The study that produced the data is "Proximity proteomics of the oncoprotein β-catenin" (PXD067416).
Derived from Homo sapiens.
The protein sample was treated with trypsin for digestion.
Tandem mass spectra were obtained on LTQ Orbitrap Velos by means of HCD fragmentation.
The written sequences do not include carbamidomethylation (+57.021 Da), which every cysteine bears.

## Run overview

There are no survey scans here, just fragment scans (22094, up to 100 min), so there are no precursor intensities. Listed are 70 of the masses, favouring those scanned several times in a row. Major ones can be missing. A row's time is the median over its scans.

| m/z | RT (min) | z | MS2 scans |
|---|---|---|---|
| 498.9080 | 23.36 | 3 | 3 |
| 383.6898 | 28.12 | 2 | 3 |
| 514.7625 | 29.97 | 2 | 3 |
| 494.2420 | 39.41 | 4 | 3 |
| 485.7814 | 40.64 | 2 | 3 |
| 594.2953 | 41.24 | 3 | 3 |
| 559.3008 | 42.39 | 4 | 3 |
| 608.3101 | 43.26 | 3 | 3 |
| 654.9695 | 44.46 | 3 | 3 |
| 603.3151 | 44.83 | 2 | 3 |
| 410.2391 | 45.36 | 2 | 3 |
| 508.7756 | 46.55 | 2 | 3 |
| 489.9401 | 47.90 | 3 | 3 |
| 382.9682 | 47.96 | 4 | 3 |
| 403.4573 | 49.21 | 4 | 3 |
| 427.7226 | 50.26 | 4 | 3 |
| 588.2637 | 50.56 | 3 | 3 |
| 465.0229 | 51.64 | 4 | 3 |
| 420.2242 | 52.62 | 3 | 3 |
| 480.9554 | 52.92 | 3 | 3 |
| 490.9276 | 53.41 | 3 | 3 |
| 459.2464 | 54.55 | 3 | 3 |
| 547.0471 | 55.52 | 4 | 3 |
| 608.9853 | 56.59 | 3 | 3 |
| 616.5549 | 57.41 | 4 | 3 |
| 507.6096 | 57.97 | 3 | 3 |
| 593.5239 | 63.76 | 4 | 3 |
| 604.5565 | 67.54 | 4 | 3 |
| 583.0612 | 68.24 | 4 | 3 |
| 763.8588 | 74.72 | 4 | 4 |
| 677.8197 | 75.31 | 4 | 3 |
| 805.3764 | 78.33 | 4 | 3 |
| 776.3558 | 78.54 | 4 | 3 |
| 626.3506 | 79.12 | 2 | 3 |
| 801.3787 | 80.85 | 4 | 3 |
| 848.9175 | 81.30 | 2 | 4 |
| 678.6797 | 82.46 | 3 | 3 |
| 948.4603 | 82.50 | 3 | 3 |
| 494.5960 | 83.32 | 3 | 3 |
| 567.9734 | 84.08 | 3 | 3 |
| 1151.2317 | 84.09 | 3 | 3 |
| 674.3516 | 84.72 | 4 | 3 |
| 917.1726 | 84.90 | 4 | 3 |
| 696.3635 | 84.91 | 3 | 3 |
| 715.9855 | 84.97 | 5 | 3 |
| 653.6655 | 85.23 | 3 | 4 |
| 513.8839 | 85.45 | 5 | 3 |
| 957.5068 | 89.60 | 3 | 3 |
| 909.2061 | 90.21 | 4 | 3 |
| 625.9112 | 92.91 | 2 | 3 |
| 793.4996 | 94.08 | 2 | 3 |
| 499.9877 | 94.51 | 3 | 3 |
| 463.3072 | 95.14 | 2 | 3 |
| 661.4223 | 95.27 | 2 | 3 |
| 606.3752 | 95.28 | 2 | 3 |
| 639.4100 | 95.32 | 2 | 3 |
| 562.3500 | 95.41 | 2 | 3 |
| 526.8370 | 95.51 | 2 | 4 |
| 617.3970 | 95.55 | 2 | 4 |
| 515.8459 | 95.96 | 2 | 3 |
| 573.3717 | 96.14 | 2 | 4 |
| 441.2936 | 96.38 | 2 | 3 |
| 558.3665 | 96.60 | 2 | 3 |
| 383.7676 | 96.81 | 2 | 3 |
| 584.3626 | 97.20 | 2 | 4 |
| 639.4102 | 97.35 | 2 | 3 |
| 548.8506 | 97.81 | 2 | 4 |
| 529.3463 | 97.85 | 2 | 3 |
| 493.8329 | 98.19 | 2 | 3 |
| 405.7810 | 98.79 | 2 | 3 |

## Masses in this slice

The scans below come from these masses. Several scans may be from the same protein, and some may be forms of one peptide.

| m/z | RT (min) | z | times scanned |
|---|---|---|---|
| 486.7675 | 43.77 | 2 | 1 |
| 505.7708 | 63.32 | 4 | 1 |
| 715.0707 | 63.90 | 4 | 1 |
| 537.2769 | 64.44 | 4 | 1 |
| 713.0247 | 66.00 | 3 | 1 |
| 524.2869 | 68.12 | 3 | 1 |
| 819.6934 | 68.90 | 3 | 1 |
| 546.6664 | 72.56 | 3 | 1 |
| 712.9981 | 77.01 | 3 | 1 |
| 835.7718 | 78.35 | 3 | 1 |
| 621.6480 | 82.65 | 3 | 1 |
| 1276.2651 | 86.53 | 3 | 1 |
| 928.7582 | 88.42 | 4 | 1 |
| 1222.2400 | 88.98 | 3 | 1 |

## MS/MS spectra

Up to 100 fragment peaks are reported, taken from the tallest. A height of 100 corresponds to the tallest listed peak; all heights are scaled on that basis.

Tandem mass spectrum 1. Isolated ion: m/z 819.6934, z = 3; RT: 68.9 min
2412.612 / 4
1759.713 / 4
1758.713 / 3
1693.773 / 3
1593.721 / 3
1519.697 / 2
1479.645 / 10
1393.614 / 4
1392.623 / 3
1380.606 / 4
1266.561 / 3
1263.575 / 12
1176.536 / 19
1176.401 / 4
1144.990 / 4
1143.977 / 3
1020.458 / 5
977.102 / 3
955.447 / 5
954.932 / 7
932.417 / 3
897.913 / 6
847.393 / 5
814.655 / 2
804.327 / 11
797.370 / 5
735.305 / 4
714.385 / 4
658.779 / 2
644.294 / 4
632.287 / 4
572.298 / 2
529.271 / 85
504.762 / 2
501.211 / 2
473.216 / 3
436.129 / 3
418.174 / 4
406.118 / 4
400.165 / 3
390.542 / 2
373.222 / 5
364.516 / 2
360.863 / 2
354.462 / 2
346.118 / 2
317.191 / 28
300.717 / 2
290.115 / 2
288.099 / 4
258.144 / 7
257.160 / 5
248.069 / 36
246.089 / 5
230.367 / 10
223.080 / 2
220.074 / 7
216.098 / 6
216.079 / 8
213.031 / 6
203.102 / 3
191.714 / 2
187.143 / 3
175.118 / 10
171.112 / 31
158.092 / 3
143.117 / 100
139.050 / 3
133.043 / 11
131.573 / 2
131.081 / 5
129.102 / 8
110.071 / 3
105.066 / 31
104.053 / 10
Rank 1: GISCMNTTLSESPFKCDPDAAR [good, 90%]
Source protein: Inorganic pyrophosphatase (PPA1, Q15181)
Matched peaks: 143.12 = a2; 529.27 = y5; 248.07 = int SC; 171.11 = b2; 317.19 = y3; 1176.54 = y10; 1263.58 = y11; 804.33 = y7; 133.04 = imm(C(cam)); 1479.65 = y13; 104.05 = imm(M); 175.12 = y1; 220.07 = int SC-CO; 258.14 = b3; 954.93 = y17^2; 897.91 = y16^2; 216.10 = int NT; 847.39 = y15^2; 1020.46 = y18^2; 373.22 = int PFK; 246.09 = int MN; 644.29 = y6; 632.29 = y11^2; 418.17 = b4; 1393.61 = y12 M+1; 406.12 = int CMN; 158.09 = y1-NH3; 1143.98 = y20^2; 400.17 = b4-H2O; 1392.62 = y12; 932.42 = y8; 1693.77 = y15; 203.10 = int TT; 501.21 = int KCDP

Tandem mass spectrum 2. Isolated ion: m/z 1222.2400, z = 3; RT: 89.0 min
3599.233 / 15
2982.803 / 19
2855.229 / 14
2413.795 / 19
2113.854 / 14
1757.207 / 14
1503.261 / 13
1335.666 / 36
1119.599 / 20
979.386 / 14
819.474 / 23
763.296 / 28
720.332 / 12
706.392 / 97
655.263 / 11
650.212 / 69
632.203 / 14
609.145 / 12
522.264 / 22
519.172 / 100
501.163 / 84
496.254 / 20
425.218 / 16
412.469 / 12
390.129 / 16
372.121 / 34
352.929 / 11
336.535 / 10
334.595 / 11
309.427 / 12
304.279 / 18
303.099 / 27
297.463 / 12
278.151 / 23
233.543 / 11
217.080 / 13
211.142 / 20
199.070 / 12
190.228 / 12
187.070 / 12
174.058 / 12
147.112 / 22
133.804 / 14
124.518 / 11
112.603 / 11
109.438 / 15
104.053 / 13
Rank 1: [+42.0106]-MESEMLQSPLLGLGEEDEADLTDWNLPLAFMK [good, 90%]
Source protein: Regulatory-associated protein of mTOR (RPTOR, Q8N122)
Matched peaks: 519.17 = b4; 706.39 = y6; 501.16 = b4-H2O; 650.21 = b5; 1335.67 = y11; 372.12 = b3-H2O; 763.30 = b6; 303.10 = b2; 278.15 = y2; 819.47 = y7; 147.11 = y1; 496.25 = y4; 211.14 = int PL; 1119.60 = y9; 425.22 = y3; 390.13 = b3; 632.20 = b5-H2O; 104.05 = imm(M); 217.08 = int ES; 187.07 = int GE; 174.06 = b1; 199.07 = int ES-H2O

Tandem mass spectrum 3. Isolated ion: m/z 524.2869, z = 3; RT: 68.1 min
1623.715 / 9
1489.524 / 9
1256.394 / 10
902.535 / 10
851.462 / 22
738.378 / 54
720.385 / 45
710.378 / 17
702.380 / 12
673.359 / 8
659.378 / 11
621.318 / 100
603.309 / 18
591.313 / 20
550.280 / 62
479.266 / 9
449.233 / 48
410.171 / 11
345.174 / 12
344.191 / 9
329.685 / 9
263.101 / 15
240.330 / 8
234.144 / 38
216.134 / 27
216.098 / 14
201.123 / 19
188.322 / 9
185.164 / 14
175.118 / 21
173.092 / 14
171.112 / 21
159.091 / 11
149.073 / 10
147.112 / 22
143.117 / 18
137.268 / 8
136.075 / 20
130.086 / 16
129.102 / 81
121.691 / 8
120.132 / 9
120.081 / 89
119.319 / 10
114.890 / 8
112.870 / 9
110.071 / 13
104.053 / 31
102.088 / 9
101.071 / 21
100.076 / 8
Rank 1: ISKFDFLVATSQSK [firm, 99%]
Source protein: Synergin gamma (SYNRG, Q9UMZ2)
Matched peaks: 621.32 = y6; 120.08 = imm(F); 129.10 = y1-H2O; 550.28 = y5; 738.38 = b6; 449.23 = y4; 720.39 = y7; 234.14 = y2; 216.13 = y2-H2O; 851.46 = b7; 147.11 = y1; 171.11 = int VA; 101.07 = imm(Q); 591.31 = b5; 201.12 = b2; 603.31 = y6-H2O; 143.12 = int VA-CO; 130.09 = y1-NH3; 263.10 = int FD; 216.10 = int SQ; 173.09 = y3-NH3^2; 345.17 = y3-NH3; 702.38 = y7-H2O; 410.17 = int FDF; 344.19 = y3-H2O

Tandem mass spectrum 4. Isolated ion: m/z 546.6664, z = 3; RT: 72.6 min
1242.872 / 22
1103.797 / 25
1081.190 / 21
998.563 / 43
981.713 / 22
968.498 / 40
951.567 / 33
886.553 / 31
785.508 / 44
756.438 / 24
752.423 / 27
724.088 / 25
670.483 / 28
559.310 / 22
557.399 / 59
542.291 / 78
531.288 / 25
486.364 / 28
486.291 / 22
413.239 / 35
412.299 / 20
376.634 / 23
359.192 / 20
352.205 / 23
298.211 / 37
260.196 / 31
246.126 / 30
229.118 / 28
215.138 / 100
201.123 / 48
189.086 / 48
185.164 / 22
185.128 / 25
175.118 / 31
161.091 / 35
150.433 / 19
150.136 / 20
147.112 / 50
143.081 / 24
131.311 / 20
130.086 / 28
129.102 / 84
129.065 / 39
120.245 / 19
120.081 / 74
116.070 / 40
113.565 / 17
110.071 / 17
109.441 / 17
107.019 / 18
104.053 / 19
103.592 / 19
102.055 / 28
Rank 1: STGPKAPITDIAIIIK [firm, 99%]
Source protein: DENN domain-containing protein 4C (DENND4C, Q5VZ89)
Matched peaks: 129.10 = y1-H2O; 542.29 = b6; 557.40 = y5; 147.11 = y1; 189.09 = b2; 785.51 = y7; 968.50 = b10; 298.21 = int IAI; 161.09 = a2; 413.24 = int DIAI; 260.20 = y2; 886.55 = y8; 130.09 = y1-NH3; 486.36 = y4; 670.48 = y6; 752.42 = b8

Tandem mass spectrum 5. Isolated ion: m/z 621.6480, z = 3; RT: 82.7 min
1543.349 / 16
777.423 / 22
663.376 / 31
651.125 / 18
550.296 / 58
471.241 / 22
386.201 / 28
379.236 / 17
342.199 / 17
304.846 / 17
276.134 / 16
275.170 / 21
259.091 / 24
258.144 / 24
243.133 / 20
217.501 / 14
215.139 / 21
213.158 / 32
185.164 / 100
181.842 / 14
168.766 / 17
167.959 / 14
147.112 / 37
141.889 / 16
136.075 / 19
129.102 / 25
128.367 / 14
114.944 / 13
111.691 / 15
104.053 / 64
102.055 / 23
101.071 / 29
Rank 1: LVEEIEQMNNLFQQK [firm, 99%]
Source protein: Apoptosis-stimulating of p53 protein 2 (TP53BP2, Q13625)
Matched peaks: 185.16 = a2; 104.05 = imm(M); 550.30 = y4; 147.11 = y1; 213.16 = b2; 663.38 = y5; 101.07 = imm(Q); 386.20 = y3-NH3; 129.10 = y1-H2O; 259.09 = int EE; 258.14 = y2-NH3; 102.06 = imm(E); 777.42 = y6; 471.24 = b4; 215.14 = int EI-CO; 275.17 = y2; 243.13 = int EI; 342.20 = b3; 276.13 = int FQ

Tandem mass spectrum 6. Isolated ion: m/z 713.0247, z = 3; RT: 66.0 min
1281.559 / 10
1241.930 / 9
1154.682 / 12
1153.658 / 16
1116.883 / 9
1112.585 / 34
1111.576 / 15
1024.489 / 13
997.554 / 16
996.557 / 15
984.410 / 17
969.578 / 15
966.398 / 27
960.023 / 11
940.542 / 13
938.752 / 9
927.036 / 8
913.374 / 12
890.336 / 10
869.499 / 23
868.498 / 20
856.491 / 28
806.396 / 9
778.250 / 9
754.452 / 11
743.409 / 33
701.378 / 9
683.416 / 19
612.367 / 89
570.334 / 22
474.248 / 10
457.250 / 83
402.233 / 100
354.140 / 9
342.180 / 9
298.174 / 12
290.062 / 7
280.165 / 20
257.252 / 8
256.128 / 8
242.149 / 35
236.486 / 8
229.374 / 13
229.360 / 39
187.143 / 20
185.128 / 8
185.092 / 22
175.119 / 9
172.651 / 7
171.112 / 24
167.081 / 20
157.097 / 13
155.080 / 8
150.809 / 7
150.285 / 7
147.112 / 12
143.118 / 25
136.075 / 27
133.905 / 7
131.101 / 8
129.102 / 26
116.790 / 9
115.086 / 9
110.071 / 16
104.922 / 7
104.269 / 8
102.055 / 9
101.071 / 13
Rank 1: TSNSQHGNSAPSLLMPLPGTK [good, 90%]
Source protein: Synergin gamma (SYNRG, Q9UMZ2)
Matched peaks: 402.23 = y4; 612.37 = y6; 743.41 = y7; 856.49 = y8; 966.40 = b10-H2O; 129.10 = y1-H2O; 984.41 = b10; 1153.66 = y11; 110.07 = imm(H); 969.58 = y9; 101.07 = imm(Q); 298.17 = y6-NH3^2; 147.11 = y1; 913.37 = b9; 256.13 = int SAP

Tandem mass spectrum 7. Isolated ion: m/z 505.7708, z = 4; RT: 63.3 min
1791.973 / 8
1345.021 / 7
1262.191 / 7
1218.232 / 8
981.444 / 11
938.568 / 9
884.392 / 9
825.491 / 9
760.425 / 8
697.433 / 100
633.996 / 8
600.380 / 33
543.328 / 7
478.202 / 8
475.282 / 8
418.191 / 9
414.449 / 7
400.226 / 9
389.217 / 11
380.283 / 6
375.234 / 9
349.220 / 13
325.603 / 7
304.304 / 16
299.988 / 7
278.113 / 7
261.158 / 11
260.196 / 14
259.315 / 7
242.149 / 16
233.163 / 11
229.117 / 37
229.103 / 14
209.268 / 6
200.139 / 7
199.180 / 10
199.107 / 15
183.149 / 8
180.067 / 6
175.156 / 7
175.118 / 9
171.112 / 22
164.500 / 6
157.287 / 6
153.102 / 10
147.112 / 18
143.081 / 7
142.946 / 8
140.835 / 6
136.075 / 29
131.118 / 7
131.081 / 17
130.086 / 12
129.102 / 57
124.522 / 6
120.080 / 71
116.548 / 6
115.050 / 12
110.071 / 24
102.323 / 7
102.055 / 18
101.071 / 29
Rank 1: TPENHENLFLQPPKLSR [firm, 99%]
Source protein: Lysine-specific demethylase 3B (KDM3B, Q7LBC6)
Matched peaks: 697.43 = y6; 120.08 = imm(F); 600.38 = y5; 101.07 = imm(Q); 110.07 = imm(H); 171.11 = a2; 102.06 = imm(E); 199.11 = b2; 349.22 = y6^2; 389.22 = int FLQ; 375.23 = y3; 175.12 = y1; 938.57 = y8; 825.49 = y7; 478.20 = int PENH; 543.33 = y9^2

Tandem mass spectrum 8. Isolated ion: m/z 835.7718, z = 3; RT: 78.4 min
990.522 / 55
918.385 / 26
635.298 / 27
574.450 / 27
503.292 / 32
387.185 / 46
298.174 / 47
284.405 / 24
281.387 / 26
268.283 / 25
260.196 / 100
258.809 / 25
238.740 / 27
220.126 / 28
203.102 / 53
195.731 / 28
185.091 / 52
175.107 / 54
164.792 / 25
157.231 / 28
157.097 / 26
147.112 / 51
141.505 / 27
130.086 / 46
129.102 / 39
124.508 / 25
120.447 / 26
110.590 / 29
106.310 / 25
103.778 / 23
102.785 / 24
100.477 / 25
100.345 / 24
Rank 1: TTTTLIEPIRLGGISSTEEMDLK [tentative, 60%]
Source protein: E3 ubiquitin-protein ligase BRE1B (RNF40, O75150), if the peptide is right
Matched peaks: 260.20 = y2; 175.11 = a2; 203.10 = b2; 185.09 = b2-H2O; 147.11 = y1; 130.09 = y1-NH3; 387.19 = b4-H2O; 129.10 = y1-H2O; 635.30 = y5

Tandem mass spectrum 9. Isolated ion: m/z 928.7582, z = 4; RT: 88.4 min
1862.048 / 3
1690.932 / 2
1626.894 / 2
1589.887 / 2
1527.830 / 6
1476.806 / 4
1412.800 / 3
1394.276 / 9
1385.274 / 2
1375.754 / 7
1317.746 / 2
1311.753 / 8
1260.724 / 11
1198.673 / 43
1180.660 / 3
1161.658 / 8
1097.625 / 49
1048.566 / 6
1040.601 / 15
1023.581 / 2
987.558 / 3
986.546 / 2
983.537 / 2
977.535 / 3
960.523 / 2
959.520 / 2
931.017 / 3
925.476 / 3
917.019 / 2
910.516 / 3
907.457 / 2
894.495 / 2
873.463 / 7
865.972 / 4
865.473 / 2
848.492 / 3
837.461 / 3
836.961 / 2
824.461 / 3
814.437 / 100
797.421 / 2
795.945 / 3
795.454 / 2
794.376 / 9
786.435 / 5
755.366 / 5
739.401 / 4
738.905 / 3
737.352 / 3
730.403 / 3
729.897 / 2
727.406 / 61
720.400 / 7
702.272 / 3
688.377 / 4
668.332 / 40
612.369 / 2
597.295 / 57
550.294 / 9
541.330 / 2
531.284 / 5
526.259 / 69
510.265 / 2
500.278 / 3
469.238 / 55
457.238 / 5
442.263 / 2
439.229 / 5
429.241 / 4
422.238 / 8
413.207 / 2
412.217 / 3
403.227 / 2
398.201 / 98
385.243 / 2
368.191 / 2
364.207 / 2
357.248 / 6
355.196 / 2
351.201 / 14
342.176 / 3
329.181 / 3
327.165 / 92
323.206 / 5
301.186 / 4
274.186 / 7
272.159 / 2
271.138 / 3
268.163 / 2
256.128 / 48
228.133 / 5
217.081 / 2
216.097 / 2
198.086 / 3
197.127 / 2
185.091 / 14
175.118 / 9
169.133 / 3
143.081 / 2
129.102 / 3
Rank 1: [+42.0106]-AAAAAAGAASGLPGPVAQGLKEALVDTLTGILSPVQEVR [firm, 99%]
Source protein: Importin-9 (IPO9, Q96P70)
Matched peaks: 814.44 = y7; 398.20 = b5; 327.17 = b4; 526.26 = b7; 727.41 = y6; 597.30 = b8; 469.24 = b6; 1097.63 = y10; 256.13 = b3; 1198.67 = y11; 668.33 = b9; 1040.60 = y9; 185.09 = b2; 351.20 = int PGPV; 175.12 = y1; 1394.28 = y27^2; 550.29 = int PGPVAQ; 794.38 = b11-H2O; 1311.75 = y12; 422.24 = int PGPVA; 274.19 = y2; 1527.83 = y14; 755.37 = b10; 531.28 = y4; 228.13 = a3; 925.48 = b12; 169.13 = int PV-CO; 329.18 = int KEA; 1412.80 = y13; 1180.66 = y11-H2O; 412.22 = int SPVQ; 198.09 = int ASG-H2O; 737.35 = b10-H2O; 271.14 = int AAAG; 1385.27 = y27-H2O^2; 355.20 = int SGLP; 364.21 = y6^2; 403.23 = y3; 143.08 = int AA; 216.10 = int ASG; 1626.89 = y15; 272.16 = int LTG; 442.26 = int LKEA; 986.55 = y29^3; 197.13 = int PV; 268.16 = int GLP; 385.24 = int LTGI; 907.46 = b12-H2O; 1023.58 = y9-NH3; 217.08 = int DT

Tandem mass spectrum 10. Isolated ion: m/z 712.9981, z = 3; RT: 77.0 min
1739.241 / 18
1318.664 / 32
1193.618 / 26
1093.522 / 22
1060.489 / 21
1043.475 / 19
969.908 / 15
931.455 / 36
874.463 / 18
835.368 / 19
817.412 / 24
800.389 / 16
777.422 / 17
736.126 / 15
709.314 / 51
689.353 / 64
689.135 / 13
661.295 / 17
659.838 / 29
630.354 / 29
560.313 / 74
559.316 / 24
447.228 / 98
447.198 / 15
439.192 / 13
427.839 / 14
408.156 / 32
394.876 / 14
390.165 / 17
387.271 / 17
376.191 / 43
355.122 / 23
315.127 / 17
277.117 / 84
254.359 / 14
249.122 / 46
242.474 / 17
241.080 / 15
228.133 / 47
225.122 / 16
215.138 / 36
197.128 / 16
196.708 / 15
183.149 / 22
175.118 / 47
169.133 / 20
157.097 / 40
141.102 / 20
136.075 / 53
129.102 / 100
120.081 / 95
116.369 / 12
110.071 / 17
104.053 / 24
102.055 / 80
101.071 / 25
Rank 1: FEMLNAELEENQELANSR [firm, 99%]
Source protein: E3 ubiquitin-protein ligase BRE1B (RNF40, O75150)
Matched peaks: 447.23 = y4; 120.08 = imm(F); 277.12 = b2; 102.06 = imm(E); 560.31 = y5; 689.35 = y6; 175.12 = y1; 228.13 = int LN; 249.12 = a2; 376.19 = y3; 931.46 = y8; 408.16 = b3; 101.07 = imm(Q); 104.05 = imm(M); 817.41 = y7; 1060.49 = y9; 1043.48 = y9-NH3; 835.37 = b7; 315.13 = int NAE; 800.39 = y7-NH3

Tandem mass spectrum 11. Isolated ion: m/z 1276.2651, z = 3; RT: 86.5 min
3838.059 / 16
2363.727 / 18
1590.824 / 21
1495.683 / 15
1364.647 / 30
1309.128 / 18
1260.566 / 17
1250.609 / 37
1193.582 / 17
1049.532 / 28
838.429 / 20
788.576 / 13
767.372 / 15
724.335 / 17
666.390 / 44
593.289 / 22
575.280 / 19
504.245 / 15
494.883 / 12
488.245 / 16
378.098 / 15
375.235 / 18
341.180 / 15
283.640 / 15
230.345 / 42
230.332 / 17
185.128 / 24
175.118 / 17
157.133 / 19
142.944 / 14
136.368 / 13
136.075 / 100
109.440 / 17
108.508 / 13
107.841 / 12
Rank 1: LAYSSAMLSSAESSLDFSQSSSLLNGGSGPGGDYKLSR [good, 90%]
Source protein: Neurofilament medium polypeptide (NEFM, P07197)
Matched peaks: 136.08 = imm(Y); 666.39 = y5; 1250.61 = y13; 1364.65 = y14; 1049.53 = y10; 185.13 = b2; 593.29 = b6; 1590.82 = y16; 838.43 = y7; 157.13 = a2; 575.28 = b6-H2O; 375.24 = y3; 1193.58 = y12; 724.34 = b7; 175.12 = y1; 488.25 = y9-NH3^2; 504.25 = b5-H2O; 1495.68 = y30^2

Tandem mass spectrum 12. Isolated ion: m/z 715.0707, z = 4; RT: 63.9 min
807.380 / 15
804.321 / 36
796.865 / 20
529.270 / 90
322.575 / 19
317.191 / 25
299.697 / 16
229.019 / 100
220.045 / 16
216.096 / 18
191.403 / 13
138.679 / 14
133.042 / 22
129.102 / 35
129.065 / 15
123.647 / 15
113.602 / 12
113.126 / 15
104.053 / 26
Compared with scan 1, the neutral mass is about 400.20 Da heavier. Shared peaks include scan 1's y3, y5 and y7.
Rank 1: TNGKGISCMNTTLSESPFKCDPDAAR [tentative, 60%]
Source protein: Inorganic pyrophosphatase (PPA1, Q15181), if the peptide is right
Matched peaks: 529.27 = y5; 804.32 = y7; 104.05 = imm(M); 317.19 = y3; 133.04 = imm(C(cam)); 796.87 = y14^2; 216.10 = b2

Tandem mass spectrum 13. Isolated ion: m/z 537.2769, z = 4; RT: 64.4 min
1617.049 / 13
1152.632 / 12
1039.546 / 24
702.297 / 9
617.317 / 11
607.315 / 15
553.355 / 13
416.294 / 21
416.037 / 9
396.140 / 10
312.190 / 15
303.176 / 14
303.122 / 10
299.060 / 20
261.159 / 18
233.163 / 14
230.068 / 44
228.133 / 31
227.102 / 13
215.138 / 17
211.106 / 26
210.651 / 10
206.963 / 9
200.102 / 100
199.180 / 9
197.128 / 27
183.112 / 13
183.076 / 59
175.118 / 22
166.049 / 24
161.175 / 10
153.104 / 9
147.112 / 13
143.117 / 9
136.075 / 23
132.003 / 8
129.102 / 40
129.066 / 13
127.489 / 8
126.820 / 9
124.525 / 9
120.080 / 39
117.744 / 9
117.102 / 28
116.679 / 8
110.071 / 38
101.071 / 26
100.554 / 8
Rank 1: AQVQLDSDHLEEDIHRLK [good, 90%]
Source protein: Neurofilament medium polypeptide (NEFM, P07197)
Matched peaks: 200.10 = b2; 183.08 = b2-NH3; 129.10 = y1-H2O; 110.07 = imm(H); 101.07 = imm(Q); 1039.55 = y8; 416.29 = y3; 261.16 = y6^3; 147.11 = y1; 553.36 = y4; 1152.63 = y9

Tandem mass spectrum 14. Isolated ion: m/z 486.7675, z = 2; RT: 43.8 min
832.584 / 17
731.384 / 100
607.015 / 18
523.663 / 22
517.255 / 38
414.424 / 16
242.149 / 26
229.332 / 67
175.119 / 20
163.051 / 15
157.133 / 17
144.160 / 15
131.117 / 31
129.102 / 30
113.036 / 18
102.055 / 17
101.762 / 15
Rank 1: IQTLPNMR [good, 90%]
Source protein: Apoptosis-stimulating of p53 protein 2 (TP53BP2, Q13625)
Matched peaks: 731.38 = y6; 517.26 = y4; 242.15 = b2; 175.12 = y1

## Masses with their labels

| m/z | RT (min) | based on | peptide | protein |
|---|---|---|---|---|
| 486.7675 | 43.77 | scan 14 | IQTLPNMR | TP53BP2 |
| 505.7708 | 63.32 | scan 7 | TPENHENLFLQPPKLSR | KDM3B |
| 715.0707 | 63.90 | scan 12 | TNGKGISCMNTTLSESPFKCDPDAAR (uncertain) | PPA1, if the peptide is right |
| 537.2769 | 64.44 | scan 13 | AQVQLDSDHLEEDIHRLK | NEFM |
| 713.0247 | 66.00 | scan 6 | TSNSQHGNSAPSLLMPLPGTK | SYNRG |
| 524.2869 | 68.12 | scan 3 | ISKFDFLVATSQSK | SYNRG |
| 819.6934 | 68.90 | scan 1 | GISCMNTTLSESPFKCDPDAAR | PPA1 |
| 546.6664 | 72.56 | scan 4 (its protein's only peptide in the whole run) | STGPKAPITDIAIIIK | DENND4C (rests on one peptide) |
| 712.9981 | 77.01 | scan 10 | FEMLNAELEENQELANSR | RNF40 |
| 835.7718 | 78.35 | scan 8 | TTTTLIEPIRLGGISSTEEMDLK (uncertain) | RNF40, if the peptide is right |
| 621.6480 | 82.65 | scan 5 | LVEEIEQMNNLFQQK | TP53BP2 |
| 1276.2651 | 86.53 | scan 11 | LAYSSAMLSSAESSLDFSQSSSLLNGGSGPGGDYKLSR | NEFM |
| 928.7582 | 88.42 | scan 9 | [+42.0106]-AAAAAAGAASGLPGPVAQGLKEALVDTLTGILSPVQEVR | IPO9 |
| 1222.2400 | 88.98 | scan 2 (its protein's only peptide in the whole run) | [+42.0106]-MESEMLQSPLLGLGEEDEADLTDWNLPLAFMK | RPTOR (rests on one peptide) |

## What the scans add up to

- Scans 3 and 6: 2 peptides of Synergin gamma (SYNRG, Q9UMZ2). These scans cover residues 486-506 and 1034-1047 of its 1314 residues.
- Scans 5 and 14: 2 peptides of Apoptosis-stimulating of p53 protein 2 (TP53BP2, Q13625). These scans cover residues 210-224 and 387-394 of its 1128 residues.
- Scans 11 and 13: 2 peptides of Neurofilament medium polypeptide (NEFM, P07197). These scans cover residues 61-98 and 169-186 of its 916 residues.